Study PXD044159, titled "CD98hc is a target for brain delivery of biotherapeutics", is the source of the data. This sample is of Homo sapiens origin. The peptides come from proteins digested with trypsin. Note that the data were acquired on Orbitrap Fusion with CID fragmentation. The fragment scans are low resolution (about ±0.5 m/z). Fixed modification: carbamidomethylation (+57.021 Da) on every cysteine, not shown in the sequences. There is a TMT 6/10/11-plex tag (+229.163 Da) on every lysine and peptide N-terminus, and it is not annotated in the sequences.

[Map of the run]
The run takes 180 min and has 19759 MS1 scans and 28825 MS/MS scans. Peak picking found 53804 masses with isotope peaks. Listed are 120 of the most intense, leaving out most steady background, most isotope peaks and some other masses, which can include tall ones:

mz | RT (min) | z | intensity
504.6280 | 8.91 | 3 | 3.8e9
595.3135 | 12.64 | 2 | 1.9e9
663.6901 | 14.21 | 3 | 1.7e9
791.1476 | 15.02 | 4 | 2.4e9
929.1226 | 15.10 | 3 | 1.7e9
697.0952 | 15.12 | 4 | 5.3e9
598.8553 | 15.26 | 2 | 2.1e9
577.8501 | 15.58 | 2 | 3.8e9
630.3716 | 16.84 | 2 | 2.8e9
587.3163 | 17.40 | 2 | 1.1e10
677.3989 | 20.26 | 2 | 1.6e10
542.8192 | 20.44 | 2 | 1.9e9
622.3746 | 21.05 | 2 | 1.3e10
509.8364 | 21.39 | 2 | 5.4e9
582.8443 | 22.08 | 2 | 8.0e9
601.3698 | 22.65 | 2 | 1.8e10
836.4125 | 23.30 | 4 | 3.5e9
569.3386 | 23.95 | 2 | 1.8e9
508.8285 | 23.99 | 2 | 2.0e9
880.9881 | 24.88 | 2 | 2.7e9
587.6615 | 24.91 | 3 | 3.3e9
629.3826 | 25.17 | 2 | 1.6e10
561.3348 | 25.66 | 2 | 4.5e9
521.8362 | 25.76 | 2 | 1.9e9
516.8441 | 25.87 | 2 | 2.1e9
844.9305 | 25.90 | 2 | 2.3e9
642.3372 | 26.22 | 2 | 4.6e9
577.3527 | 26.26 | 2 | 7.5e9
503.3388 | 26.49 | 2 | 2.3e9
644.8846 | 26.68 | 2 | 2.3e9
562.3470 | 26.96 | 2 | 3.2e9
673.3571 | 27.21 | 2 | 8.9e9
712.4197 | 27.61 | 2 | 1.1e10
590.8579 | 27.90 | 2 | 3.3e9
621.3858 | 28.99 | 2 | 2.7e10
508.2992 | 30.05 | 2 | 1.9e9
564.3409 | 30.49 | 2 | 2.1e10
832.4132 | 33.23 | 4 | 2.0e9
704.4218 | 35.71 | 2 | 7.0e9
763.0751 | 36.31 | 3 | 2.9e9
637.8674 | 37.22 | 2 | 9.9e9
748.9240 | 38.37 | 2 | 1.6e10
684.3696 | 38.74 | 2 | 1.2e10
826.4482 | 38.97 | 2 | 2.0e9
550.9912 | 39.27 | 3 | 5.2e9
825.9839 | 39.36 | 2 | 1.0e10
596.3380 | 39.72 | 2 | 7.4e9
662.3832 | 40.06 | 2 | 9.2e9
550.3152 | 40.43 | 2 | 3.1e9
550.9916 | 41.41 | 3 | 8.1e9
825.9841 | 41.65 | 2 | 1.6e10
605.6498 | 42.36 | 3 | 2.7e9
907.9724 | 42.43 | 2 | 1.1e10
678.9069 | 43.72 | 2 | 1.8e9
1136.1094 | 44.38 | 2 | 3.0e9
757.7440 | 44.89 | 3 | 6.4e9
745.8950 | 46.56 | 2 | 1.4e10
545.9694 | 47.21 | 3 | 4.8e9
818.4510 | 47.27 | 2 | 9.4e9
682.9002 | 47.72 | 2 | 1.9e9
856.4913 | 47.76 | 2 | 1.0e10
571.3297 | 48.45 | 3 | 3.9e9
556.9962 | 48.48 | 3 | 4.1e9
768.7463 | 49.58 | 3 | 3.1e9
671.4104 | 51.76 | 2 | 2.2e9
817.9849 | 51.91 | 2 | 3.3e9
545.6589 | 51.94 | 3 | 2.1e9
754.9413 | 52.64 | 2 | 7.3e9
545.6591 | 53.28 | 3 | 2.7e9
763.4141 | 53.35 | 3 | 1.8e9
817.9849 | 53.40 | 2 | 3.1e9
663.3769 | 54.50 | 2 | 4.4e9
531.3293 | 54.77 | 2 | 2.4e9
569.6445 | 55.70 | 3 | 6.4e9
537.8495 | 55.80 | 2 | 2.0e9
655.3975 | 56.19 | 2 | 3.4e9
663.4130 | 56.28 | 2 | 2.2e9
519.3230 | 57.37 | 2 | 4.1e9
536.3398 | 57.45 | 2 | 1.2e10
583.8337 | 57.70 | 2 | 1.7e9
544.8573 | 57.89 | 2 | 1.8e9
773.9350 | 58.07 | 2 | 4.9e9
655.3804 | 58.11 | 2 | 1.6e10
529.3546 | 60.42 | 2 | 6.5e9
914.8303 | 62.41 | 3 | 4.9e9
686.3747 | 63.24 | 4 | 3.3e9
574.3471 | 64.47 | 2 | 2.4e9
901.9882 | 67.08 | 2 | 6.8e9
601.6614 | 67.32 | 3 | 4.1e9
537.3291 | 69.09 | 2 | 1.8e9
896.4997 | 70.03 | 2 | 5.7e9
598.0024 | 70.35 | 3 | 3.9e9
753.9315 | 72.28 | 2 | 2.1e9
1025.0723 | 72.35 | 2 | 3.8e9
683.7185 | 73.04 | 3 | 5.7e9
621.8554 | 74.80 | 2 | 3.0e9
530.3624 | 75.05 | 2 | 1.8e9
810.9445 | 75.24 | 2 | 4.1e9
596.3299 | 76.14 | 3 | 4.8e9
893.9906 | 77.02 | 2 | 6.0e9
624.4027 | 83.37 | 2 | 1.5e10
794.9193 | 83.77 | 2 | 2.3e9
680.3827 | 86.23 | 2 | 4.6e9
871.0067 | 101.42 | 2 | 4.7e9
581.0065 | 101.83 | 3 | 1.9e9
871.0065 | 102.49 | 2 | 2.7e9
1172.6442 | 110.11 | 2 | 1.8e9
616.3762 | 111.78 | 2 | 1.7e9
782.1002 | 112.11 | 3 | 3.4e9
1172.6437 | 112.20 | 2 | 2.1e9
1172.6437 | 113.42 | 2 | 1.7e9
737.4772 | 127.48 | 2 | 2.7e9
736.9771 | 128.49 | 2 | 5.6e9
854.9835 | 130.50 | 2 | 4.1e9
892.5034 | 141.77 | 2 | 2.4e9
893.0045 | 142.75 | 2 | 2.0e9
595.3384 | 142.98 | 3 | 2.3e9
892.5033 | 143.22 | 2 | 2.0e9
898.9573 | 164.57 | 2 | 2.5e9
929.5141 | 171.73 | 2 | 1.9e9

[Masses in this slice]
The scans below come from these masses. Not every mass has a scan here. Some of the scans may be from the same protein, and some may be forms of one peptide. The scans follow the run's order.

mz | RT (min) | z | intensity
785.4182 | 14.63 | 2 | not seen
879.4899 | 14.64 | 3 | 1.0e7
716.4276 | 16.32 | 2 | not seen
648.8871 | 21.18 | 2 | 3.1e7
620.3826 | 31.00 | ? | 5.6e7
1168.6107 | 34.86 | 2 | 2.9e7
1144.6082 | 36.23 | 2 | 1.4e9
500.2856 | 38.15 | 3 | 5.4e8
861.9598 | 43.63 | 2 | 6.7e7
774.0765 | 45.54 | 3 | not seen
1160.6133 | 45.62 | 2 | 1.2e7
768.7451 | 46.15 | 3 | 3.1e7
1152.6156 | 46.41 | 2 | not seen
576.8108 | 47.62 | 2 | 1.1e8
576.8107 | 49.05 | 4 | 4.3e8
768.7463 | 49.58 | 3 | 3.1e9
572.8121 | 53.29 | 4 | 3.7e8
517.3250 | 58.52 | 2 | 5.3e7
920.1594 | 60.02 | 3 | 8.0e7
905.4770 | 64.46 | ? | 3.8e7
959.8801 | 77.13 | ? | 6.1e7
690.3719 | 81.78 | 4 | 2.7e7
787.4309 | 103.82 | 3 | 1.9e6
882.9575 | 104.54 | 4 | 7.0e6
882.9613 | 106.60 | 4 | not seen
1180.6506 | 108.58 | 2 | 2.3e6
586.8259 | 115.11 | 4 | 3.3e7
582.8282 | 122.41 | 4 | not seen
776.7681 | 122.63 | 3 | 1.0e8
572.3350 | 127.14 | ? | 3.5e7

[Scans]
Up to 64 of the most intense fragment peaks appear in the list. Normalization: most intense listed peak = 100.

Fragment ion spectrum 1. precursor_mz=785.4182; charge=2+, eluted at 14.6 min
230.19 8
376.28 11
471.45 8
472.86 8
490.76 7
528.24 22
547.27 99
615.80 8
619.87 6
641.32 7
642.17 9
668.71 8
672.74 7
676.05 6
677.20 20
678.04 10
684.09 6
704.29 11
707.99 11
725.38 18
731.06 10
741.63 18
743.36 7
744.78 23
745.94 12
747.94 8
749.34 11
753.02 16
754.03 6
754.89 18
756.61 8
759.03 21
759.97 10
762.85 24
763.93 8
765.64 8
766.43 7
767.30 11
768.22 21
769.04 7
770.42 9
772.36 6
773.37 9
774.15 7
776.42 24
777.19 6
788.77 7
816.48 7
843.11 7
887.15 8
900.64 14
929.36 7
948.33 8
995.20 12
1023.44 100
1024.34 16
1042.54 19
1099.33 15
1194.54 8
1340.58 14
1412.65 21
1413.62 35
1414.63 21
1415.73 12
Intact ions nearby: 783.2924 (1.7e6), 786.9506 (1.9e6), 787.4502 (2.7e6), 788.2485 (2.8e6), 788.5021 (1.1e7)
Suggested sequence: GPSGP[Oxidation]P[Oxidation]GPDGNK [0.90]
Source protein: Collagen alpha-2(I) chain (COL1A2, P08123)
Peak labels: y1 = 376.28 | b3 = 471.45 | b4 = 528.24 | y3 = 547.27 | b5 = 641.32 | y11²⁺ = 642.17 | precursor-H2O²⁺ = 776.42 | y6 = 816.48 | y7 = 929.36 | b9 = 1023.44 | b9 M+1 = 1024.34 | y8 = 1042.54 | y9 = 1099.33 | b11 = 1194.54

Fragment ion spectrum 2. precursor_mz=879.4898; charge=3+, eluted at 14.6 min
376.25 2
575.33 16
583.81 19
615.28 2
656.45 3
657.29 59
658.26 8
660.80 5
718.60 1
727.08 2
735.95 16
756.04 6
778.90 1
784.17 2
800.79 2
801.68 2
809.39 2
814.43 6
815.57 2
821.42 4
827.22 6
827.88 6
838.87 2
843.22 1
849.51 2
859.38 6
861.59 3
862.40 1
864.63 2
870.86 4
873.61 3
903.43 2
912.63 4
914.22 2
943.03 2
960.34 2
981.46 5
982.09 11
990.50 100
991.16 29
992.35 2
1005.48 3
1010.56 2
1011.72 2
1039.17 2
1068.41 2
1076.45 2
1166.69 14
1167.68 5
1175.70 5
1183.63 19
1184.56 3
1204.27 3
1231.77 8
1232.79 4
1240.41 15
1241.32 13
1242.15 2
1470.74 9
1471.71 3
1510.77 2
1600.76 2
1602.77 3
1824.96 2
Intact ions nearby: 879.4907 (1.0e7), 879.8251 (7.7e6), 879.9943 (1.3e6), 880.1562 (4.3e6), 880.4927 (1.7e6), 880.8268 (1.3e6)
Suggested sequence: GPTGDP[Oxidation]GKNGDKGHAGLAGAR [0.75]; anything else [0.25]
Source protein: Collagen alpha-2(I) chain (COL1A2, P08123), if the peptide is right
Peak labels: y10-NH3²⁺ or y10-H2O²⁺ = 575.33 | y10²⁺ = 583.81 | b5 = 657.29 | b5 M+1 = 658.26 | b11²⁺ = 735.95 | precursor-H2O³⁺ = 873.61 | y16-H2O²⁺ = 981.46 | y16²⁺ = 990.50 | y17-H2O²⁺ = 1039.17 | y10 or b8-H2O = 1166.69 | y20²⁺ = 1175.70 | b20²⁺ = 1231.77 | b11 = 1470.74 | b11 M+1 = 1471.71

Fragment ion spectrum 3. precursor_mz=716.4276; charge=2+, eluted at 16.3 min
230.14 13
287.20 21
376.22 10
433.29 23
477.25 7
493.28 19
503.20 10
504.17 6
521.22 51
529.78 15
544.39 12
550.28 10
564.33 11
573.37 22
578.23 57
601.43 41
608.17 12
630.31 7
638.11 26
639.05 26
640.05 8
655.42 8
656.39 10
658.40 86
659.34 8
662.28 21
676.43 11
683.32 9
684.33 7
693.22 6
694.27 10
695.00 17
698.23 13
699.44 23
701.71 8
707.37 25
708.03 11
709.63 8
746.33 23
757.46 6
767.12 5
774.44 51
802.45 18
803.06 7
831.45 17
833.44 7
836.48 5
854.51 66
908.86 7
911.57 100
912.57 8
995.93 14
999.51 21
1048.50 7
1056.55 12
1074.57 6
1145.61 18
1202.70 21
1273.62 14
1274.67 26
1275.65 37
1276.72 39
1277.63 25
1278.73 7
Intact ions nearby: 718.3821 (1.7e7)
Suggested sequence: GPHGPVGPAGK [0.99]
Source protein: Collagen alpha-2(I) chain (COL1A2, P08123)
Peak labels: b1 = 287.20 | y1 = 376.22 | y2 = 433.29 | a3 = 493.28 | b3-H2O = 503.20 | b3 = 521.22 | a4 = 550.28 | y10²⁺ = 573.37 | b4 = 578.23 | y4 = 601.43 | y5 = 658.40 | y5 M+1 = 659.34 | precursor-H2O²⁺ = 707.37 | y6 = 757.46 | b6 = 774.44 | b7 = 831.45 | y7-H2O = 836.48 | y7 = 854.51 | y8 = 911.57 | y8 M+1 = 912.57 | b9 = 999.51 | y9 = 1048.50 | b10 = 1056.55 | y10 = 1145.61

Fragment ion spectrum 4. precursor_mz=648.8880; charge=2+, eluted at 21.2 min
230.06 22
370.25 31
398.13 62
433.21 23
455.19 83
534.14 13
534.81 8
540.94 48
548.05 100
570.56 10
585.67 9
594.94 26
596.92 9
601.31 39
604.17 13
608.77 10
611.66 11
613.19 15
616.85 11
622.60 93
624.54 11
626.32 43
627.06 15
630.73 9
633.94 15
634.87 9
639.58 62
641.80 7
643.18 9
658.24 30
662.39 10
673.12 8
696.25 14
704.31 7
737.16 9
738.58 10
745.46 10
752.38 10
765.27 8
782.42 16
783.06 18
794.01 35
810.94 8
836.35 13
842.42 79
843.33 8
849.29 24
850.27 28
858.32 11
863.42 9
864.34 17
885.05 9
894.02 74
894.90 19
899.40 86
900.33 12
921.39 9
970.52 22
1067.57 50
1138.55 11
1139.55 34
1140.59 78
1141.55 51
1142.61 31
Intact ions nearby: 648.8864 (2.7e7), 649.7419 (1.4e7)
Suggested sequence: PAGPSGPAGK [0.99]
Source protein: Collagen alpha-2(I) chain (COL1A2, P08123)
Peak labels: a2 = 370.25 | b2 = 398.13 | y2 = 433.21 | b3 = 455.19 | y4 = 601.31 | precursor-H2O²⁺ = 639.58 | y5 = 658.24 | b6 = 696.25 | y6 = 745.46 | y7 = 842.42 | y7 M+1 = 843.33 | b8 = 864.34 | y8 = 899.40 | y8 M+1 = 900.33 | b9 = 921.39 | y9 = 970.52

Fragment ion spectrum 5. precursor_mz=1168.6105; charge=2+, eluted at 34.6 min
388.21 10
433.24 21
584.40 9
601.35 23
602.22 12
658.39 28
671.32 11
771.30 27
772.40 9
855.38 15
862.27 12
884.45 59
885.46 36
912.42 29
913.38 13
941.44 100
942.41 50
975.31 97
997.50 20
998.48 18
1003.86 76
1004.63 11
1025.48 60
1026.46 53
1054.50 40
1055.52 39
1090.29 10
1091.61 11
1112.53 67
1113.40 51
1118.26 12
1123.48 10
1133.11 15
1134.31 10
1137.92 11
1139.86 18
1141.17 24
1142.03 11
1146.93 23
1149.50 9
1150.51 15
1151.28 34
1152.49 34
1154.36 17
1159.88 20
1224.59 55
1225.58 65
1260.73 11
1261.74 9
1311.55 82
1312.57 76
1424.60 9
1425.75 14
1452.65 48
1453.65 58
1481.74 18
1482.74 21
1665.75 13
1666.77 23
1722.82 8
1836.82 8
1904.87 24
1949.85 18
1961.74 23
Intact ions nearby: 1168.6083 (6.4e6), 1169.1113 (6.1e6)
Suggested sequence: TGP[Oxidation]P[Oxidation]GPSGISGP[Oxidation]P[Oxidation]GP[Oxidation]P[Oxidation]GPAGK [0.70]; anything else [0.30]
Source protein: Collagen alpha-2(I) chain (COL1A2, P08123), if the peptide is right
Peak labels: b2 = 388.21 | y2 = 433.24 | y10²⁺ = 584.40 | y4 = 601.35 | y4 M+1 = 602.22 | y5 = 658.39 | b5 = 671.32 | y6 = 771.30 | y6 M+1 = 772.40 | b7 = 855.38 | y7 = 884.45 | y7 M+1 = 885.46 | b8 = 912.42 | b8 M+1 = 913.38 | y8 = 941.44 | y8 M+1 = 942.41 | y19²⁺ = 975.31 | a9 = 997.50 | y20²⁺ = 1003.86 | b9 = 1025.48 | y9 = 1054.50 | b10 = 1112.53 | b10 M+1 = 1113.40 | y10-H2O = 1149.50 | y10-NH3 = 1150.51 | precursor-H2O²⁺ = 1159.88 | y11 = 1224.59 | y12 = 1311.55 | y12 M+1 = 1312.57 | y13 = 1424.60 | b14 = 1452.65 | y14 = 1481.74 | y16 = 1665.75 | y17 = 1722.82

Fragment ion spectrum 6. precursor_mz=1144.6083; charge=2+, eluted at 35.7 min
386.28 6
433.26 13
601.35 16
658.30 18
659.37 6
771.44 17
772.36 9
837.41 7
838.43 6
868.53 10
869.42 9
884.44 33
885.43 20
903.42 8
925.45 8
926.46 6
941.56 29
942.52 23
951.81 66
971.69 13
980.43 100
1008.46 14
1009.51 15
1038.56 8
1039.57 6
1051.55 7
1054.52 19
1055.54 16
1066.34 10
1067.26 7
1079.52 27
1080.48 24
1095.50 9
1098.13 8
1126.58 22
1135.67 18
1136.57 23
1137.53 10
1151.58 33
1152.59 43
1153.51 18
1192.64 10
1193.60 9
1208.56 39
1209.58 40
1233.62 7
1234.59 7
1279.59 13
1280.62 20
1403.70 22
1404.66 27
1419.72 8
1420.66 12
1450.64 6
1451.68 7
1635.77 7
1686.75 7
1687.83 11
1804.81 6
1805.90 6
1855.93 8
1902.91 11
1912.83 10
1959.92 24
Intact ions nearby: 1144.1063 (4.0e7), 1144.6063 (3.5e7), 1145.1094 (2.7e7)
Suggested sequence: TGPP[Oxidation]GPSGISGPP[Oxidation]GPP[Oxidation]GPAGK [0.35]; anything else [0.65]
Source protein: Collagen alpha-2(I) chain (COL1A2, P08123), if the peptide is right
Peak labels: y2 = 433.26 | y4 = 601.35 | y5 = 658.30 | y5 M+1 = 659.37 | y6 = 771.44 | y6 M+1 = 772.36 | y7 = 868.53 | y8 = 925.45 | y8 M+1 = 926.46 | b9 = 1009.51 | y9 = 1038.56 | y9 M+1 = 1039.57 | y11 = 1192.64 | y11 M+1 = 1193.60 | b12-NH3 = 1233.62 | b12-NH3 M+1 = 1234.59 | y12 = 1279.59 | b14 = 1420.66 | b17 = 1687.83 | b19 = 1855.93 | b20 = 1912.83

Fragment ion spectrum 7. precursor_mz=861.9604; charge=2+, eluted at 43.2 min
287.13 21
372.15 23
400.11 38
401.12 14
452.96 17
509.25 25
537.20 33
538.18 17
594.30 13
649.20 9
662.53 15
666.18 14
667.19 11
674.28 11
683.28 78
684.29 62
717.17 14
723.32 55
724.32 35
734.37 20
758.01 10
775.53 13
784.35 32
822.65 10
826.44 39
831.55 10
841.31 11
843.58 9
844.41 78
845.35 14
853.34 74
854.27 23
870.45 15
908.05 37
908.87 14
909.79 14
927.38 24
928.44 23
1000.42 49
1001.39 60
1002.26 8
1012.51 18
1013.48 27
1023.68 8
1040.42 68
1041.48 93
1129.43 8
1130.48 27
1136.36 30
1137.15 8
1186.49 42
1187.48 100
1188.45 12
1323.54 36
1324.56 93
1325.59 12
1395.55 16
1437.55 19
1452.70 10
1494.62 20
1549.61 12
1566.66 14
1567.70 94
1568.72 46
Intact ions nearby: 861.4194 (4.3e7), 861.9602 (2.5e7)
Suggested sequence: GLHGEFGLP[Oxidation]GPAGP[Oxidation]R [0.55]; GLHGEFGLP[Oxidation]GP[Oxidation]AGPR [0.10]; anything else [0.35]
The peaks do not settle the modification site.
Source protein: Collagen alpha-2(I) chain (COL1A2, P08123), if the peptide is right
Peak labels, taking the likeliest candidate: b1 = 287.13 | a2 = 372.15 | b2 = 400.11 | b2 M+1 = 401.12 | a3 = 509.25 | b3 = 537.20 | b4 = 594.30 | y7-NH3 = 666.18 | y7 = 683.28 | b5 = 723.32 | y9 = 853.34 | y9 M+1 = 854.27 | b6 = 870.45 | b7 = 927.38 | y10 = 1000.42 | a8 = 1012.51 | b8 = 1040.42 | y11 = 1129.43 | y12 = 1186.49 | y13 = 1323.54

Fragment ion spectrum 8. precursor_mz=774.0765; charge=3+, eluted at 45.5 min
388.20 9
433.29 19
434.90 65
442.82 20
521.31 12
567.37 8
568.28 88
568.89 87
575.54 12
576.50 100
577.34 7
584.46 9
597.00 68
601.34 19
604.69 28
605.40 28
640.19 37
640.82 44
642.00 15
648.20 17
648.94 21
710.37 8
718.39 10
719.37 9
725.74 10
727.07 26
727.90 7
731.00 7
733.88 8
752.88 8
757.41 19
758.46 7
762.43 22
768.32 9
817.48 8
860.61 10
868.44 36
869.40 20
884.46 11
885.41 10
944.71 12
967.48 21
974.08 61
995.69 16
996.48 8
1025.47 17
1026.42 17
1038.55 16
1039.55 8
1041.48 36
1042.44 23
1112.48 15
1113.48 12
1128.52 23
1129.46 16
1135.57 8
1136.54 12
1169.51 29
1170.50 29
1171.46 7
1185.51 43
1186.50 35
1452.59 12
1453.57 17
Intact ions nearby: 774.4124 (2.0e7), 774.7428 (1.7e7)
Suggested sequence: TGP[Oxidation]P[Oxidation]GP[Oxidation]SGISGPP[Oxidation]GPP[Oxidation]GPAGK [0.55]; TGPP[Oxidation]GP[Oxidation]SGISGP[Oxidation]P[Oxidation]GPP[Oxidation]GPAGK [0.05]; TGP[Oxidation]P[Oxidation]GPSGISGP[Oxidation]P[Oxidation]GPP[Oxidation]GPAGK [0.05]; anything else [0.35]
The peaks do not settle the modification site.
Source protein: Collagen alpha-2(I) chain (COL1A2, P08123), if the peptide is right
Peak labels, taking the likeliest candidate: b2 = 388.20 | y2 = 433.29 | y7²⁺ = 434.90 | y10²⁺ = 568.28 | y11²⁺ = 597.00 | y4 = 601.34 | y12²⁺ = 640.82 | y14²⁺ = 725.74 | b14²⁺ = 727.07 | precursor-H2O³⁺ = 768.32 | b17²⁺ = 860.61 | y7 = 868.44 | y7 M+1 = 869.40 | b19²⁺ = 944.71 | y19²⁺ = 967.48 | y20²⁺ = 995.69 | y9 = 1038.55 | y9 M+1 = 1039.55 | b9 = 1041.48 | b9 M+1 = 1042.44 | b10 = 1128.52 | b10 M+1 = 1129.46 | y10 = 1135.57 | b11 = 1185.51 | b11 M+1 = 1186.50 | b14 = 1452.59

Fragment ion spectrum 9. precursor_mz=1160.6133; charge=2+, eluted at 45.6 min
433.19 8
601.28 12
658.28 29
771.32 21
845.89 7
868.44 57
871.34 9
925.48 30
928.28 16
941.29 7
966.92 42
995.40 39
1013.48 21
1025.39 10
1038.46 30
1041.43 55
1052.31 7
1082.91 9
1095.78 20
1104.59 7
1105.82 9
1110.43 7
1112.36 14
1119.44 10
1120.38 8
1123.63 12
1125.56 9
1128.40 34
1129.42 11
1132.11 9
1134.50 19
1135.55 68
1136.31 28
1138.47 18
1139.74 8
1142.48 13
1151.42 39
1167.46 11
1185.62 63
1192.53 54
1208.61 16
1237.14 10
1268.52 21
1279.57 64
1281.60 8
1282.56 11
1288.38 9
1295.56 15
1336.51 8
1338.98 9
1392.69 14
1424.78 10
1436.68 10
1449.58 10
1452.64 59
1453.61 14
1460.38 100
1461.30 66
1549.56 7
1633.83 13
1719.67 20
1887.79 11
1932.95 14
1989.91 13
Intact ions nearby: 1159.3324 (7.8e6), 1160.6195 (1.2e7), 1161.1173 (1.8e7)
Suggested sequence: TGP[Oxidation]P[Oxidation]GP[Oxidation]SGISGPP[Oxidation]GPP[Oxidation]GPAGK [0.70]; anything else [0.30]
Source protein: Collagen alpha-2(I) chain (COL1A2, P08123), if the peptide is right
Peak labels: y2 = 433.19 | y4 = 601.28 | y5 = 658.28 | y6 = 771.32 | y7 = 868.44 | b7 = 871.34 | y8 = 925.48 | b8 = 928.28 | y19²⁺ = 966.92 | y20²⁺ = 995.40 | a9 = 1013.48 | y9 = 1038.46 | b9 = 1041.43 | b10-H2O = 1110.43 | b10 = 1128.40 | b10 M+1 = 1129.42 | y10 = 1135.55 | precursor-H2O²⁺ = 1151.42 | b11-H2O = 1167.46 | b11 = 1185.62 | y11 = 1192.53 | y12 = 1279.57 | b12 = 1282.56 | y13 = 1392.69 | y14 = 1449.58 | b14 = 1452.64 | b14 M+1 = 1453.61 | b15 = 1549.56 | b17 = 1719.67 | b19 = 1887.79 | y19 = 1932.95 | y20 = 1989.91

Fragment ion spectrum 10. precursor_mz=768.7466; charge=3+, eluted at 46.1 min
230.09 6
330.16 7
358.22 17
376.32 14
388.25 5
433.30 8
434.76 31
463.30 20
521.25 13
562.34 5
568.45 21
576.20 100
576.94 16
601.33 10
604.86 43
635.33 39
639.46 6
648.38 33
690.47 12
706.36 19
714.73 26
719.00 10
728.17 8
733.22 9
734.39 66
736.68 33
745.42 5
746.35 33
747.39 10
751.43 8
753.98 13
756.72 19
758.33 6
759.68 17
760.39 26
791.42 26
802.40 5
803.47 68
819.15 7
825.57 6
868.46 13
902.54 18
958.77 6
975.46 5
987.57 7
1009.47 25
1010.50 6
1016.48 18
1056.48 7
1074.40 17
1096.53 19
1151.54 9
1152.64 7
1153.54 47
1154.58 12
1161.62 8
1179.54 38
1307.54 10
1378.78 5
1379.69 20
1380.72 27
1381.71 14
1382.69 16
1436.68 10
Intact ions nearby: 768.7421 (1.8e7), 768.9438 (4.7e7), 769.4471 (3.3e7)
Suggested sequence: TGPP[Oxidation]GPSGISGP[Oxidation]P[Oxidation]GPP[Oxidation]GPAGK [0.55]; TGP[Oxidation]PGPSGISGP[Oxidation]P[Oxidation]GPP[Oxidation]GPAGK [0.10]; TGPPGP[Oxidation]SGISGP[Oxidation]P[Oxidation]GPP[Oxidation]GPAGK [0.05]; anything else [0.30]
The peaks do not settle the modification site.
Source protein: Collagen alpha-2(I) chain (COL1A2, P08123), if the peptide is right
Peak labels, taking the likeliest candidate: y1-H2O = 358.22 | y1 = 376.32 | b2 = 388.25 | y2 = 433.30 | y7²⁺ = 434.76 | y8²⁺ = 463.30 | b11-H2O²⁺ = 568.45 | y10²⁺ = 576.20 | y4 = 601.33 | y11²⁺ = 604.86 | y12-H2O²⁺ = 639.46 | y12²⁺ = 648.38 | b13²⁺ = 690.47 | b14²⁺ = 719.00 | y14²⁺ = 733.22 | b6-H2O = 734.39 | b15-H2O²⁺ = 758.33 | y16²⁺ = 825.57 | y7 = 868.46 | y19²⁺ = 958.77 | y20²⁺ = 987.57 | b9 = 1009.47 | b9 M+1 = 1010.50 | b10 = 1096.53 | y10 = 1151.54 | y10 M+1 = 1152.64 | b11 = 1153.54 | b11 M+1 = 1154.58 | b13 = 1379.69 | b14 = 1436.68

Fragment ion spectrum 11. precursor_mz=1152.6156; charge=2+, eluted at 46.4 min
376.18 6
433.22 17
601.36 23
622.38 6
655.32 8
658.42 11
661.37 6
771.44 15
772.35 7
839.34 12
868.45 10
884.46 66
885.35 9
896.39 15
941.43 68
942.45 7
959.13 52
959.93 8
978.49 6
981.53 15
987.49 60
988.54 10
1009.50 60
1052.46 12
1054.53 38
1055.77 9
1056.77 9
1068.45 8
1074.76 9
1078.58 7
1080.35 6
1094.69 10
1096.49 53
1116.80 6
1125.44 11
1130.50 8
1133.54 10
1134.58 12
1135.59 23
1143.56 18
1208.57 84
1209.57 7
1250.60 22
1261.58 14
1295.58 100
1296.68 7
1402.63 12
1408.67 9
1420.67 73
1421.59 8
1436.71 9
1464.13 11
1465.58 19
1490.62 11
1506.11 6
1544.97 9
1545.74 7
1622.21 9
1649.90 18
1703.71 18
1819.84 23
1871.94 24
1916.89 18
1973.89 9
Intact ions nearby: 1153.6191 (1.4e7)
Suggested sequence: TGPP[Oxidation]GPSGISGPP[Oxidation]GP[Oxidation]P[Oxidation]GPAGK [0.70]; anything else [0.30]
Source protein: Collagen alpha-2(I) chain (COL1A2, P08123), if the peptide is right
Peak labels: y1 = 376.18 | y2 = 433.22 | y4 = 601.36 | b5 = 655.32 | y5 = 658.42 | y6 = 771.44 | y6 M+1 = 772.35 | b7 = 839.34 | a8 = 868.45 | y7 = 884.46 | y7 M+1 = 885.35 | b8 = 896.39 | y8 = 941.43 | y8 M+1 = 942.45 | y19²⁺ = 959.13 | y20-H2O²⁺ = 978.49 | a9 = 981.53 | y20²⁺ = 987.49 | b9 = 1009.50 | y9 = 1054.53 | a10 = 1068.45 | b10-H2O = 1078.58 | b10 = 1096.49 | y10-H2O = 1133.54 | y10-NH3 = 1134.58 | b11-H2O = 1135.59 | precursor-H2O²⁺ = 1143.56 | y11 = 1208.57 | y11 M+1 = 1209.57 | b12 = 1250.60 | y12 = 1295.58 | y12 M+1 = 1296.68 | b14-H2O = 1402.63 | y13 = 1408.67 | b14 = 1420.67 | b14 M+1 = 1421.59 | y14 = 1465.58 | y16 = 1649.90 | b17 = 1703.71 | y18 = 1819.84 | b19 = 1871.94 | y19 = 1916.89 | y20 = 1973.89

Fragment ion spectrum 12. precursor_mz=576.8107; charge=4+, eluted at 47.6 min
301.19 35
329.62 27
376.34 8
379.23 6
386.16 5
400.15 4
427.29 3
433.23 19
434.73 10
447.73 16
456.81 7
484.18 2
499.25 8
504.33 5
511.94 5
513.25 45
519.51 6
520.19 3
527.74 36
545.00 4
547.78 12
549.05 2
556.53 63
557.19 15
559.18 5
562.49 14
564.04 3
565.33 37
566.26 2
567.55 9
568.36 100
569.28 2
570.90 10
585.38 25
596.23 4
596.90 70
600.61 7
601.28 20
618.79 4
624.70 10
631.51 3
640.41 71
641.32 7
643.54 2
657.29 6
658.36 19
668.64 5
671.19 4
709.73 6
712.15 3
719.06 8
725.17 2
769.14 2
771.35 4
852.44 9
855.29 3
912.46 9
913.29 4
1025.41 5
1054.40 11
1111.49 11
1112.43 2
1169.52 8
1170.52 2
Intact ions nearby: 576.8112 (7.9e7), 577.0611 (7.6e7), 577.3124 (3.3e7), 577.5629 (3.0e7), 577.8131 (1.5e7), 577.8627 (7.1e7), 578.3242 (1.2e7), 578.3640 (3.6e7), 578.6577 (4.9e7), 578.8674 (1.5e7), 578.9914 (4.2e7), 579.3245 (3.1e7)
Suggested sequence: TGP[Oxidation]P[Oxidation]GPSGISGPP[Oxidation]GPP[Oxidation]GPAGK [0.55]; TGPP[Oxidation]GP[Oxidation]SGISGPP[Oxidation]GPP[Oxidation]GPAGK [0.10]; TGP[Oxidation]P[Oxidation]GPSGISGP[Oxidation]PGPP[Oxidation]GPAGK [0.05]; anything else [0.30]
The peaks do not settle the modification site.
Source protein: Collagen alpha-2(I) chain (COL1A2, P08123), if the peptide is right
Peak labels, taking the likeliest candidate: y4²⁺ = 301.19 | y5²⁺ = 329.62 | y1 = 376.34 | y2 = 433.23 | y7²⁺ = 434.73 | y3 = 504.33 | b9²⁺ = 513.25 | b10-H2O²⁺ = 547.78 | b10²⁺ = 556.53 | y10²⁺ = 568.36 | b11²⁺ = 585.38 | y11²⁺ = 596.90 | y4 = 601.28 | b12-H2O²⁺ = 624.70 | y12²⁺ = 640.41 | y5 = 658.36 | b5 = 671.19 | b14²⁺ = 719.06 | y15²⁺ = 769.14 | y6 = 771.35 | b17²⁺ = 852.44 | b7 = 855.29 | b8 = 912.46 | b8 M+1 = 913.29 | b9 = 1025.41 | b11 = 1169.52 | b11 M+1 = 1170.52

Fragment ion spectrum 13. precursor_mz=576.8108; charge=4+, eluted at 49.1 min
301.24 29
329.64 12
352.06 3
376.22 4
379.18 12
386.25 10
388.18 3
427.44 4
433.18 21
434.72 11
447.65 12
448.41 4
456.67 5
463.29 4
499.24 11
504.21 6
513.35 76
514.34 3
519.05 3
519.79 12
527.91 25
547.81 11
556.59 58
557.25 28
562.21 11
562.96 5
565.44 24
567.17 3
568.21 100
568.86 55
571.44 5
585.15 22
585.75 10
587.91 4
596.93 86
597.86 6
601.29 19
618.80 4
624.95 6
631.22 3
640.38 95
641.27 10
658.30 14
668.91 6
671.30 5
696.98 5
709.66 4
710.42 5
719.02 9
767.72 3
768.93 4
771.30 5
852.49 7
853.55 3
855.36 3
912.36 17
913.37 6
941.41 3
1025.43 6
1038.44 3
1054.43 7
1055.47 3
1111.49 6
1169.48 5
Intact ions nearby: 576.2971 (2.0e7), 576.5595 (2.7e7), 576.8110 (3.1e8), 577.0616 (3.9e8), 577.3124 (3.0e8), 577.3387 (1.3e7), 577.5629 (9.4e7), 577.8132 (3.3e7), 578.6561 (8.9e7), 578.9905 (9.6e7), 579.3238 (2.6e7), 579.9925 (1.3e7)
Suggested sequence: TGP[Oxidation]P[Oxidation]GPSGISGPP[Oxidation]GPP[Oxidation]GPAGK [0.60]; TGPP[Oxidation]GP[Oxidation]SGISGPP[Oxidation]GPP[Oxidation]GPAGK [0.10]; anything else [0.30]
The peaks do not settle the modification site.
Source protein: Collagen alpha-2(I) chain (COL1A2, P08123), if the peptide is right
Peak labels, taking the likeliest candidate: y4²⁺ = 301.24 | y5²⁺ = 329.64 | y1 = 376.22 | y6²⁺ = 386.25 | b2 = 388.18 | y2 = 433.18 | y7²⁺ = 434.72 | y8²⁺ = 463.29 | y3 = 504.21 | b9²⁺ = 513.35 | y9²⁺ = 519.79 | b10-H2O²⁺ = 547.81 | b10²⁺ = 556.59 | y10²⁺ = 568.21 | b11²⁺ = 585.15 | y11²⁺ = 596.93 | y4 = 601.29 | y12²⁺ = 640.38 | y5 = 658.30 | b5 = 671.30 | y13²⁺ = 696.98 | b14²⁺ = 719.02 | y15²⁺ = 768.93 | y6 = 771.30 | b17²⁺ = 852.49 | b7 = 855.36 | b8 = 912.36 | b8 M+1 = 913.37 | b9 = 1025.43 | y9 = 1038.44 | b11 = 1169.48

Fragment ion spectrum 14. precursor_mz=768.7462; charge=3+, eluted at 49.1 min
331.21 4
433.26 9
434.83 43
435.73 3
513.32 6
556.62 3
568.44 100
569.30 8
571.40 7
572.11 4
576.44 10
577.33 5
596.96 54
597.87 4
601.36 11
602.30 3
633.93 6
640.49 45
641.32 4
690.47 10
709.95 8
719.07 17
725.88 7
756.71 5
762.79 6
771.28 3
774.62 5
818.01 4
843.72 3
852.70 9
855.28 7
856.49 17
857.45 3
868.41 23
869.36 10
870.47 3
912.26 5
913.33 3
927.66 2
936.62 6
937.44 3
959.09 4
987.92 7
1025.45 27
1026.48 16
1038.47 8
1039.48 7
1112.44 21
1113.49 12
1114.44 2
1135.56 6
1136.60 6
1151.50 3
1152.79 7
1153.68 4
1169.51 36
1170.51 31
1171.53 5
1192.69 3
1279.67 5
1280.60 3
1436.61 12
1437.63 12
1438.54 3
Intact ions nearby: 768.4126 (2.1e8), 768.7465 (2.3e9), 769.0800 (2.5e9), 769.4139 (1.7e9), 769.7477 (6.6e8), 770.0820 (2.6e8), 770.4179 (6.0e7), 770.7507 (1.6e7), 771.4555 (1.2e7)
Suggested sequence: TGPP[Oxidation]GP[Oxidation]SGISGPP[Oxidation]GPP[Oxidation]GPAGK [0.40]; TGP[Oxidation]P[Oxidation]GPSGISGPP[Oxidation]GPP[Oxidation]GPAGK [0.30]; anything else [0.30]
The peaks do not settle the modification site.
Source protein: Collagen alpha-2(I) chain (COL1A2, P08123), if the peptide is right
Peak labels, taking the likeliest candidate: b1 = 331.21 | y2 = 433.26 | y7²⁺ = 434.83 | b10²⁺ = 556.62 | y10²⁺ = 568.44 | b11-H2O²⁺ = 576.44 | y11²⁺ = 596.96 | y4 = 601.36 | y4 M+1 = 602.30 | b12²⁺ = 633.93 | y12²⁺ = 640.49 | b13²⁺ = 690.47 | b14-H2O²⁺ = 709.95 | b14²⁺ = 719.07 | y6 = 771.28 | b17²⁺ = 852.70 | b7 = 855.28 | y7 = 868.41 | y7 M+1 = 869.36 | b8 = 912.26 | b8 M+1 = 913.33 | b19²⁺ = 936.62 | y19²⁺ = 959.09 | b9 = 1025.45 | b9 M+1 = 1026.48 | y9 = 1038.47 | y9 M+1 = 1039.48 | b10 = 1112.44 | b10 M+1 = 1113.49 | y10 = 1135.56 | b11-H2O = 1151.50 | b11 = 1169.51 | b11 M+1 = 1170.51 | y11 = 1192.69 | y12 = 1279.67 | y12 M+1 = 1280.60 | b14 = 1436.61 | b14 M+1 = 1437.63

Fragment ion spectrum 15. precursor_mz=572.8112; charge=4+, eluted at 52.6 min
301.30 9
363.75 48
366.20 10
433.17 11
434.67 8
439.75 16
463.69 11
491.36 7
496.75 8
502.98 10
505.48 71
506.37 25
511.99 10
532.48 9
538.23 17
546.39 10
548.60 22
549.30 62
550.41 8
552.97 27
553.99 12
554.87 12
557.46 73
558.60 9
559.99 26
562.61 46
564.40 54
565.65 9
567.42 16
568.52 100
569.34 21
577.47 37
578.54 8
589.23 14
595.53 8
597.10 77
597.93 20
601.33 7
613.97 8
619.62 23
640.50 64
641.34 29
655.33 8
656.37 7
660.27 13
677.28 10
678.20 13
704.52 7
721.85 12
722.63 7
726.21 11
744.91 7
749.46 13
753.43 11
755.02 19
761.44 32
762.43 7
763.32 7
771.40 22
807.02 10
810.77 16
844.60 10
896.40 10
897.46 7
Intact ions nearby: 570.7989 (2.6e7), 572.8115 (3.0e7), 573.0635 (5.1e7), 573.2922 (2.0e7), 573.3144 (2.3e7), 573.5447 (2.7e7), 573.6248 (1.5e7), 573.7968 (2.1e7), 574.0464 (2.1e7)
Suggested sequence: TGPP[Oxidation]GPSGISGPP[Oxidation]GPP[Oxidation]GPAGK [0.60]; TGPP[Oxidation]GPSGISGP[Oxidation]PGPP[Oxidation]GPAGK [0.05]; anything else [0.35]
The peaks do not settle the modification site.
Source protein: Collagen alpha-2(I) chain (COL1A2, P08123), if the peptide is right
Peak labels, taking the likeliest candidate: y4²⁺ = 301.30 | y2 = 433.17 | b11²⁺ = 577.47 | y11²⁺ = 597.10 | y4 = 601.33 | y12²⁺ = 640.50 | b5 = 655.33 | y6-H2O = 753.43 | y6 = 771.40 | b17²⁺ = 844.60 | b8 = 896.40 | b8 M+1 = 897.46

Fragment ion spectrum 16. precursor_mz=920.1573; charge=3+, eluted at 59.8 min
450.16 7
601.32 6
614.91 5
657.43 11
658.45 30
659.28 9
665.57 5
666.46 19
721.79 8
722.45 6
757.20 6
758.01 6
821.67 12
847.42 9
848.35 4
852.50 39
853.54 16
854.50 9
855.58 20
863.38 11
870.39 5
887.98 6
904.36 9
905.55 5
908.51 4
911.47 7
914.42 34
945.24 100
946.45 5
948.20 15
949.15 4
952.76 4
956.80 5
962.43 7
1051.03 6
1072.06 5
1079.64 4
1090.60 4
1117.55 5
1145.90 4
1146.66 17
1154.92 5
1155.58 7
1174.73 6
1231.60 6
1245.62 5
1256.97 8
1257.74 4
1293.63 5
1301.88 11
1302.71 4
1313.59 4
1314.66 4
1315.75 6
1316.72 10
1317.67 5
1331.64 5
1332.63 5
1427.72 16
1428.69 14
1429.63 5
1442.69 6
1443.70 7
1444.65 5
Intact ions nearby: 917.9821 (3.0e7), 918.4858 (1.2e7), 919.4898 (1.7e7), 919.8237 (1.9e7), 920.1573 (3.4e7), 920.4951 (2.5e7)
Suggested sequence: GYP[Oxidation]GNIGPVGAAGAP[Oxidation]GP[Oxidation]HGPVGPAGK [0.25]; GYP[Oxidation]GNIGP[Oxidation]VGAAGAP[Oxidation]GPHGPVGPAGK [0.20]; GYP[Oxidation]GNIGPVGAAGAP[Oxidation]GPHGP[Oxidation]VGPAGK [0.20]; anything else [0.35]
The peaks do not settle the modification site.
Source protein: Collagen alpha-2(I) chain (COL1A2, P08123), if the peptide is right
Peak labels, taking the likeliest candidate: b2 = 450.16 | y4 = 601.32 | y5 = 658.45 | y5 M+1 = 659.28 | y12²⁺ = 666.46 | b6 = 847.42 | b6 M+1 = 848.35 | y7 = 854.50 | b7 = 904.36 | b7 M+1 = 905.55 | y8 = 911.47 | precursor-H2O³⁺ = 914.42 | y20-NH3²⁺ = 948.20 | b21²⁺ = 1051.03 | b22²⁺ = 1079.64 | y12-NH3 = 1314.66 | y12 = 1331.64 | y12 M+1 = 1332.63 | b14 = 1427.72 | b14 M+1 = 1428.69 | y14-NH3 = 1442.69

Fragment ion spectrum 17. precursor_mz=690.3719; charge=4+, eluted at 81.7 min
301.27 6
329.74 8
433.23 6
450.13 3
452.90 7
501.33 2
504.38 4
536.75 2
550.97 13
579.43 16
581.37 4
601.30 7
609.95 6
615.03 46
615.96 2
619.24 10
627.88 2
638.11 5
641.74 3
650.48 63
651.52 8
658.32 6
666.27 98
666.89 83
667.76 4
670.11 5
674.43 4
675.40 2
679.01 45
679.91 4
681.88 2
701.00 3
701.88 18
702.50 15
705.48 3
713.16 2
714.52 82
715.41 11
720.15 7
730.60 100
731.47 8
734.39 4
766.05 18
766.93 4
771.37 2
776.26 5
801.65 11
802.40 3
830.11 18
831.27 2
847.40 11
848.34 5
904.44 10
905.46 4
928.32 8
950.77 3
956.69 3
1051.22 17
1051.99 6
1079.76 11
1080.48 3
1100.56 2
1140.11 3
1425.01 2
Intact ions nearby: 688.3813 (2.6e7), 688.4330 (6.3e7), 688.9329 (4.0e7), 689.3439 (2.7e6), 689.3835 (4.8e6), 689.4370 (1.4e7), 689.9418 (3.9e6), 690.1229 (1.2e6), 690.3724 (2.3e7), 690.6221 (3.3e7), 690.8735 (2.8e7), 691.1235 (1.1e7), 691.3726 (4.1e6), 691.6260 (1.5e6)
Suggested sequence: GYP[Oxidation]GNIGPVGAAGAP[Oxidation]GPHGP[Oxidation]VGPAGK [0.40]; GYP[Oxidation]GNIGPVGAAGAP[Oxidation]GP[Oxidation]HGPVGPAGK [0.25]; GYP[Oxidation]GNIGPVGAAGAP[Oxidation]GPH[Oxidation]GPVGPAGK [0.05]; anything else [0.30]
The peaks do not settle the modification site.
Source protein: Collagen alpha-2(I) chain (COL1A2, P08123), if the peptide is right
Peak labels, taking the likeliest candidate: y4²⁺ = 301.27 | y5²⁺ = 329.74 | y2 = 433.23 | b2 = 450.13 | y3 = 504.38 | b9²⁺ = 550.97 | b10²⁺ = 579.43 | y4 = 601.30 | y11²⁺ = 609.95 | b11²⁺ = 615.03 | y19³⁺ = 619.24 | b12²⁺ = 650.48 | y5 = 658.32 | y12²⁺ = 666.27 | b13²⁺ = 679.01 | y13²⁺ = 701.88 | b14-H2O²⁺ = 705.48 | b14²⁺ = 714.52 | y14²⁺ = 730.60 | b5 = 734.39 | y15²⁺ = 766.05 | y16²⁺ = 801.65 | y17²⁺ = 830.11 | b6 = 847.40 | b6 M+1 = 848.34 | b7 = 904.44 | b7 M+1 = 905.46 | y19²⁺ = 928.32 | y20²⁺ = 956.69 | b21²⁺ = 1051.22 | b22²⁺ = 1079.76 | b9 = 1100.56

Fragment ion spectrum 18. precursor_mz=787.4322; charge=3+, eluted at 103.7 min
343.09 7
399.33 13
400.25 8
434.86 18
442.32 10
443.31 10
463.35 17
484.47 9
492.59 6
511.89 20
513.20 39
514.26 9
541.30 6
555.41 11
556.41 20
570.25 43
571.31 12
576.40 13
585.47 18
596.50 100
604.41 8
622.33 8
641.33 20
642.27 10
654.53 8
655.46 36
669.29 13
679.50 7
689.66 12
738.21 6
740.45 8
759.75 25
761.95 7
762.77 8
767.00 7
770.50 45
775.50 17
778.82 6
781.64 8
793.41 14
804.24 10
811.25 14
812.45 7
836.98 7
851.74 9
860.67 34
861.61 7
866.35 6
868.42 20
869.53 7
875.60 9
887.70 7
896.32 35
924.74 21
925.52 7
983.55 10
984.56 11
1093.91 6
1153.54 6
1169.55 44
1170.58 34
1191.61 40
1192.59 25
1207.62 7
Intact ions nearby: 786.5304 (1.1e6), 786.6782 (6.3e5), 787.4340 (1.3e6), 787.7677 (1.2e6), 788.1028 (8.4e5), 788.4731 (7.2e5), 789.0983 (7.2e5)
Suggested sequence: GLP[Oxidation]GVAGAVGEP[Oxidation]GP[Oxidation]LGIAGPP[Oxidation]GAR [0.35]; anything else [0.65]
Source protein: Collagen alpha-2(I) chain (COL1A2, P08123), if the peptide is right
Peak labels: b7²⁺ = 399.33 | b8²⁺ = 434.86 | y5 or b3 = 513.20 | y6 or b4 = 570.25 | y13²⁺ = 604.41 | y7 or a5 = 641.33 | b5 = 669.29 | b6 = 740.45 | b15²⁺ = 775.50 | y9-H2O = 793.41 | b16²⁺ = 804.24 | y9 or y18²⁺ = 811.25 | b17²⁺ = 860.67 | b8 = 868.42 | b8 M+1 = 869.53 | y20²⁺ or b18²⁺ = 896.32 | y21²⁺ or b19²⁺ = 924.74 | b11 = 1153.54 | y13 = 1207.62

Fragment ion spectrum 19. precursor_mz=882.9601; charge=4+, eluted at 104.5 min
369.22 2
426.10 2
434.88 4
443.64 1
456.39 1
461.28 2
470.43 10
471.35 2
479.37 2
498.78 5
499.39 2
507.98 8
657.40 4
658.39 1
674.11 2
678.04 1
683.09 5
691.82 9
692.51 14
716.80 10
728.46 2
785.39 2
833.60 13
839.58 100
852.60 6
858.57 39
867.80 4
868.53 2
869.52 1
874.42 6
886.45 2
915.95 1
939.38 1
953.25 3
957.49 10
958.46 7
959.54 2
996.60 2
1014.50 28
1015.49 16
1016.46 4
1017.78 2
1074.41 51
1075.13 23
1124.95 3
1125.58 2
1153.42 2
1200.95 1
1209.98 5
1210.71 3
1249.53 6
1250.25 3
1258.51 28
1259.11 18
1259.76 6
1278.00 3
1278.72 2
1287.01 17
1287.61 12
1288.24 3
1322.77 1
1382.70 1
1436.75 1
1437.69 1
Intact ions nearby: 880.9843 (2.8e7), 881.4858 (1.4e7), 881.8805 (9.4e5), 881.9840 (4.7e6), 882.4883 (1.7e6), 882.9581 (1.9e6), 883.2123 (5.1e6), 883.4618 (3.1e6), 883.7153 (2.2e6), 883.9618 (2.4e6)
Suggested sequence: GPSGEAGTAGPP[Oxidation]GTP[Oxidation]GPQGLLGAP[Oxidation]GILGLP[Oxidation]GSRGER [0.30]; anything else [0.70]
Source protein: Collagen alpha-2(I) chain (COL1A2, P08123), if the peptide is right
Peak labels: b5 = 657.40 | b5 M+1 = 658.39 | b14²⁺ = 691.82 | y22³⁺ = 716.80 | b6 = 728.46 | y26³⁺ = 839.58 | y27³⁺ or a8 = 858.57 | b9 = 957.49 | b9 M+1 = 958.46 | b10 = 1014.50 | b10 M+1 = 1015.49 | y21²⁺ = 1017.78 | y22²⁺ = 1074.41 | y23²⁺ = 1124.95 | y25²⁺ = 1209.98 | y12-NH3 = 1210.71 | y26²⁺ = 1258.51 | y27²⁺ = 1287.01

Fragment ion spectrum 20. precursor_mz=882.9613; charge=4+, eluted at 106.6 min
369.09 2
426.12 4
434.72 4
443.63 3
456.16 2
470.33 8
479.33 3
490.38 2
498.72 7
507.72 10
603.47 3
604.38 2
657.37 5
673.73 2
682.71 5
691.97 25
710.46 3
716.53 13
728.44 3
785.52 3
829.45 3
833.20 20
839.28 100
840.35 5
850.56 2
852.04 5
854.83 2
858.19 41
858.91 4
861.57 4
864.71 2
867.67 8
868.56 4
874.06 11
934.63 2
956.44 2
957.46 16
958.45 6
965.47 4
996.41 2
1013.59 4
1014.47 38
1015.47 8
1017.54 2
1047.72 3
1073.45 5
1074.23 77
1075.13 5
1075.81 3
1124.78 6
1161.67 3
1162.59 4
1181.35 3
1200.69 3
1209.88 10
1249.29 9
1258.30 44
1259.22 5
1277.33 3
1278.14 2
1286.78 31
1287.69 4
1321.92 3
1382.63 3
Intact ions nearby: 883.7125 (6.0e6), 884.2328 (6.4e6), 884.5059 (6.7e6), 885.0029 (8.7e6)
Suggested sequence: GPSGEAGTAGPP[Oxidation]GTP[Oxidation]GPQGLLGAP[Oxidation]GILGLP[Oxidation]GSRGER [0.20]; GPSGEAGTAGPP[Oxidation]GTP[Oxidation]GP[Oxidation]QGLLGAP[Oxidation]GILGLPGSRGER [0.10]; GPSGEAGTAGPP[Oxidation]GTP[Oxidation]GP[Oxidation]QGLLGAPGILGLP[Oxidation]GSRGER [0.10]; anything else [0.60]
The peaks do not settle the modification site.
Source protein: Collagen alpha-2(I) chain (COL1A2, P08123), if the peptide is right
Peak labels, taking the likeliest candidate: b10²⁺ = 507.72 | b5 = 657.37 | b14²⁺ = 691.97 | y22³⁺ = 716.53 | b6 = 728.44 | b7 = 785.52 | y26-H2O³⁺ = 833.20 | y26³⁺ = 839.28 | y27³⁺ = 858.19 | y18-H2O²⁺ = 867.67 | b9 = 957.46 | b9 M+1 = 958.45 | b10-H2O = 996.41 | b10 = 1014.47 | b10 M+1 = 1015.47 | y21²⁺ = 1017.54 | y22²⁺ = 1074.23 | y23²⁺ = 1124.78 | y25²⁺ = 1209.88 | y26-H2O²⁺ = 1249.29 | y26²⁺ = 1258.30 | y27²⁺ = 1286.78 | b14 = 1382.63

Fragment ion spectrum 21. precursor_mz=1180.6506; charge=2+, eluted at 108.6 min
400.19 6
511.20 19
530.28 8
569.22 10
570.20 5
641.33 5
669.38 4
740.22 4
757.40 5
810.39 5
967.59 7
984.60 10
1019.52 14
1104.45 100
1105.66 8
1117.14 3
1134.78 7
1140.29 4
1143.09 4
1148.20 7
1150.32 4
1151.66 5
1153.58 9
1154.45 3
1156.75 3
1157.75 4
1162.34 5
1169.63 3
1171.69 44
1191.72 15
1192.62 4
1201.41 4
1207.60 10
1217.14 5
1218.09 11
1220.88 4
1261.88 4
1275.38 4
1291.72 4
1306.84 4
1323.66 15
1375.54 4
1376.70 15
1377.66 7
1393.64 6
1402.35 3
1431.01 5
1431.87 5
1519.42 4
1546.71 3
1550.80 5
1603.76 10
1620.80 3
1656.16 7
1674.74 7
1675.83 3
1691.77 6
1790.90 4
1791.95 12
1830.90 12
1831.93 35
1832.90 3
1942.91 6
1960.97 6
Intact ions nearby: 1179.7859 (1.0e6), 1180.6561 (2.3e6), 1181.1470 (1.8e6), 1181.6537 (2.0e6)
Suggested sequence: GLP[Oxidation]GVAGAVGEP[Oxidation]GPLGIAGP[Oxidation]P[Oxidation]GAR [0.35]; GLP[Oxidation]GVAGAVGEP[Oxidation]GP[Oxidation]LGIAGPP[Oxidation]GAR [0.05]; anything else [0.60]
The peaks do not settle the modification site.
Source protein: Collagen alpha-2(I) chain (COL1A2, P08123), if the peptide is right
Peak labels, taking the likeliest candidate: b2 = 400.19 | y5-H2O = 511.20 | y6-NH3 = 569.22 | a5 = 641.33 | b5 = 669.38 | y9-NH3 = 810.39 | b9 = 967.59 | y11-H2O = 1019.52 | b11 = 1153.58 | b11 M+1 = 1154.45 | precursor-H2O²⁺ = 1171.69 | y13 = 1207.60 | b13 = 1323.66 | y15-NH3 = 1376.70 | y15-NH3 M+1 = 1377.66 | y15 = 1393.64 | y17-NH3 = 1546.71 | y18-NH3 = 1603.76 | y18 = 1620.80 | y19-NH3 = 1674.74 | y19-NH3 M+1 = 1675.83 | y19 = 1691.77 | y20 = 1790.90 | y21-NH3 = 1830.90 | b19 = 1831.93 | b19 M+1 = 1832.90 | y22-H2O = 1942.91 | y22 = 1960.97

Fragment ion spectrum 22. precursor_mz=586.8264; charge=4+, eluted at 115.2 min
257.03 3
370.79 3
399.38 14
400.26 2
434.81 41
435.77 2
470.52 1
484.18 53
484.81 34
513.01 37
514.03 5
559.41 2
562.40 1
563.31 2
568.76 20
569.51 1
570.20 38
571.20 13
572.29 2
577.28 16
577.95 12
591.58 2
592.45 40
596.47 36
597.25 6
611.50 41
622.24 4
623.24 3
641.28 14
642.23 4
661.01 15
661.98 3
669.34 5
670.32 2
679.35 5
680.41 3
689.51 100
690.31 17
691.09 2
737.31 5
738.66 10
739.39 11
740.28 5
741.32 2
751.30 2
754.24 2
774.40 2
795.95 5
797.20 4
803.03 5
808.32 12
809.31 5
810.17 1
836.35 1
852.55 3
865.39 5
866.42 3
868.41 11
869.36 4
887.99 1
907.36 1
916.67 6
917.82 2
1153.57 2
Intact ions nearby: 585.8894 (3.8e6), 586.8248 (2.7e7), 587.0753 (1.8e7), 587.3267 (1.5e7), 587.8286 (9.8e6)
Suggested sequence: GLP[Oxidation]GVAGAVGEP[Oxidation]GPLGIAGPP[Oxidation]GAR [0.65]; anything else [0.35]
Source protein: Collagen alpha-2(I) chain (COL1A2, P08123), if the peptide is right
Peak labels: b7²⁺ = 399.38 | b8²⁺ = 434.81 | b9²⁺ = 484.18 | y5 = 513.01 | y5 M+1 = 514.03 | y6 or b4 = 570.20 | b11²⁺ = 577.28 | y13²⁺ = 596.47 | y7 or a5 = 641.28 | y14²⁺ = 661.01 | b5 = 669.34 | b5 M+1 = 670.32 | y15²⁺ = 689.51 | y8-NH3 = 737.31 | y16²⁺ = 739.39 | y17²⁺ = 774.40 | b16²⁺ = 795.95 | b7 = 797.20 | y18²⁺ = 803.03 | b17²⁺ = 852.55 | b8 = 868.41 | b8 M+1 = 869.36

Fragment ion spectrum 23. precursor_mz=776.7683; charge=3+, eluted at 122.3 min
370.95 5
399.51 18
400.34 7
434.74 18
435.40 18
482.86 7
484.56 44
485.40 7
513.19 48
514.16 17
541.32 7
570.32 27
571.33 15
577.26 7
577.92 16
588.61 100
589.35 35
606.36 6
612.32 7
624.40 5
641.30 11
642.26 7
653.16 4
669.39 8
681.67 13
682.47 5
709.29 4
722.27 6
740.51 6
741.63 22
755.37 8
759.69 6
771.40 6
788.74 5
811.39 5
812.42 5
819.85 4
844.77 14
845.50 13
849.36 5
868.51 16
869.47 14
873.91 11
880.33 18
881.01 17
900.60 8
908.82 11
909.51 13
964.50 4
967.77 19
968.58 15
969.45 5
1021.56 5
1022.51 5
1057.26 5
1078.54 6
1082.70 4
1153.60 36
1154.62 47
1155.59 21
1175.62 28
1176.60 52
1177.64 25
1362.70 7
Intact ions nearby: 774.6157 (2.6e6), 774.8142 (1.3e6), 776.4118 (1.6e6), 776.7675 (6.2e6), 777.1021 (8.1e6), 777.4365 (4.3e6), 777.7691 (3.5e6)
Suggested sequence: GLP[Oxidation]GVAGAVGEPGPLGIAGPP[Oxidation]GAR [0.65]; GLP[Oxidation]GVAGAVGEPGPLGIAGP[Oxidation]PGAR [0.05]; anything else [0.30]
The peaks do not settle the modification site.
Source protein: Collagen alpha-2(I) chain (COL1A2, P08123), if the peptide is right
Peak labels, taking the likeliest candidate: b8²⁺ = 434.74 | b9²⁺ = 484.56 | y5 = 513.19 | y5 M+1 = 514.16 | y6 or b4 = 570.32 | y13²⁺ = 588.61 | y7 = 641.30 | b5 = 669.39 | y15²⁺ = 681.67 | b6 = 740.51 | y9 = 811.39 | b17²⁺ = 844.77 | b8 = 868.51 | y20²⁺ or b18²⁺ = 880.33 | b19²⁺ or y21²⁺ = 908.82 | y12 = 1078.54 | b11 = 1153.60 | y13 = 1175.62

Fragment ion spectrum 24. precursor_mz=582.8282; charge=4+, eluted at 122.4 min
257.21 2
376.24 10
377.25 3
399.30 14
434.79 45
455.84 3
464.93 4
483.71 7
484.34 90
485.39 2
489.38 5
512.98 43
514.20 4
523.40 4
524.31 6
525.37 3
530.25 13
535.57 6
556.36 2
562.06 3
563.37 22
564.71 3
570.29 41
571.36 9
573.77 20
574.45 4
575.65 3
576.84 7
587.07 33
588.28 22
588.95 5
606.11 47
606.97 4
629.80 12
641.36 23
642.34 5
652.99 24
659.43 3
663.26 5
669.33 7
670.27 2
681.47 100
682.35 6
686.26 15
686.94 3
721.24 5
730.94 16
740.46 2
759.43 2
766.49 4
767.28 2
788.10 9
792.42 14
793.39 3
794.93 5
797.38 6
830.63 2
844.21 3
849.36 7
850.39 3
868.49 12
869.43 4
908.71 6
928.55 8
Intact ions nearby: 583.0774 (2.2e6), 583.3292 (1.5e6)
Suggested sequence: GLP[Oxidation]GVAGAVGEPGPLGIAGPP[Oxidation]GAR [0.60]; anything else [0.40]
Source protein: Collagen alpha-2(I) chain (COL1A2, P08123), if the peptide is right
Peak labels: b7²⁺ or y4-NH3 = 399.30 | b8²⁺ = 434.79 | b9²⁺ = 484.34 | b10²⁺ or y5 = 512.98 | y6 or b4 = 570.29 | y7 or a5 = 641.36 | y14²⁺ = 652.99 | b5 = 669.33 | b5 M+1 = 670.27 | y15²⁺ = 681.47 | y16²⁺ = 730.94 | b6 = 740.46 | y17²⁺ = 766.49 | b16²⁺ = 788.10 | y18²⁺ = 794.93 | b7 = 797.38 | b8 = 868.49 | b8 M+1 = 869.43

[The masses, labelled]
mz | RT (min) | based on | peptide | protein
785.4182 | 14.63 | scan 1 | GPSGP[Oxidation]P[Oxidation]GPDGNK | COL1A2
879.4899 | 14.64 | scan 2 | GPTGDP[Oxidation]GKNGDKGHAGLAGAR (uncertain) | COL1A2, if the peptide is right
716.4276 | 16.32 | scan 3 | GPHGPVGPAGK | COL1A2
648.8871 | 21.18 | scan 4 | PAGPSGPAGK | COL1A2
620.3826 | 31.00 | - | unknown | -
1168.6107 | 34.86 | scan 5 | TGP[Oxidation]P[Oxidation]GPSGISGP[Oxidation]P[Oxidation]GP[Oxidation]P[Oxidation]GPAGK (uncertain) | COL1A2, if the peptide is right
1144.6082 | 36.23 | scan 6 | TGPP[Oxidation]GPSGISGPP[Oxidation]GPP[Oxidation]GPAGK (only a guess) | COL1A2, if the peptide is right
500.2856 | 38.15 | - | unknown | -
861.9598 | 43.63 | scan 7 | GLHGEFGLP[Oxidation]GPAGP[Oxidation]R (uncertain) | COL1A2, if the peptide is right
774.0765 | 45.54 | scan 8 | TGP[Oxidation]P[Oxidation]GP[Oxidation]SGISGPP[Oxidation]GPP[Oxidation]GPAGK (uncertain) | COL1A2, if the peptide is right
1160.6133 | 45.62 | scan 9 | TGP[Oxidation]P[Oxidation]GP[Oxidation]SGISGPP[Oxidation]GPP[Oxidation]GPAGK (uncertain) | COL1A2, if the peptide is right
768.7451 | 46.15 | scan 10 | TGPP[Oxidation]GPSGISGP[Oxidation]P[Oxidation]GPP[Oxidation]GPAGK (uncertain) | COL1A2, if the peptide is right
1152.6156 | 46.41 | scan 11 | TGPP[Oxidation]GPSGISGPP[Oxidation]GP[Oxidation]P[Oxidation]GPAGK (uncertain) | COL1A2, if the peptide is right
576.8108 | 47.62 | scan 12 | TGP[Oxidation]P[Oxidation]GPSGISGPP[Oxidation]GPP[Oxidation]GPAGK (uncertain) | COL1A2, if the peptide is right
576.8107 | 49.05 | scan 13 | TGP[Oxidation]P[Oxidation]GPSGISGPP[Oxidation]GPP[Oxidation]GPAGK (uncertain) | COL1A2, if the peptide is right
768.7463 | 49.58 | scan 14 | TGPP[Oxidation]GP[Oxidation]SGISGPP[Oxidation]GPP[Oxidation]GPAGK (only a guess) | COL1A2, if the peptide is right
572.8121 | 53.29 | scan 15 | TGPP[Oxidation]GPSGISGPP[Oxidation]GPP[Oxidation]GPAGK (uncertain) | COL1A2, if the peptide is right
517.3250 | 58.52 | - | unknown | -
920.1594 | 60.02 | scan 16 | GYP[Oxidation]GNIGPVGAAGAP[Oxidation]GP[Oxidation]HGPVGPAGK (only a guess) | COL1A2, if the peptide is right
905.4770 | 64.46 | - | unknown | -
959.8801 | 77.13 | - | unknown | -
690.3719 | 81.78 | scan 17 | GYP[Oxidation]GNIGPVGAAGAP[Oxidation]GPHGP[Oxidation]VGPAGK (only a guess) | COL1A2, if the peptide is right
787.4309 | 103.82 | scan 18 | GLP[Oxidation]GVAGAVGEP[Oxidation]GP[Oxidation]LGIAGPP[Oxidation]GAR (only a guess) | COL1A2, if the peptide is right
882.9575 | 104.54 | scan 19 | GPSGEAGTAGPP[Oxidation]GTP[Oxidation]GPQGLLGAP[Oxidation]GILGLP[Oxidation]GSRGER (only a guess) | COL1A2, if the peptide is right
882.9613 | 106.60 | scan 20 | GPSGEAGTAGPP[Oxidation]GTP[Oxidation]GPQGLLGAP[Oxidation]GILGLP[Oxidation]GSRGER (only a guess) | COL1A2, if the peptide is right
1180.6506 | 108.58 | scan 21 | GLP[Oxidation]GVAGAVGEP[Oxidation]GPLGIAGP[Oxidation]P[Oxidation]GAR (only a guess) | COL1A2, if the peptide is right
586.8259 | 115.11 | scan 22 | GLP[Oxidation]GVAGAVGEP[Oxidation]GPLGIAGPP[Oxidation]GAR (uncertain) | COL1A2, if the peptide is right
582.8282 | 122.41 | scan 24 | GLP[Oxidation]GVAGAVGEPGPLGIAGPP[Oxidation]GAR (uncertain) | COL1A2, if the peptide is right
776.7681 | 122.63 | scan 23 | GLP[Oxidation]GVAGAVGEPGPLGIAGPP[Oxidation]GAR (uncertain) | COL1A2, if the peptide is right
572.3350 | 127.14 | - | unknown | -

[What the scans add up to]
- Scans 1, 3 and 4: 3 peptides of Collagen alpha-2(I) chain (COL1A2, P08123). These scans cover residues 610-621, 964-974 and 1055-1064 of its 1366 residues. Scans 2, 5, 6, 7, 8, 9, 10, 11, 12, 13, 14, 15, 16, 17, 18, 19, 20, 21, 22, 23 and 24 may belong here too.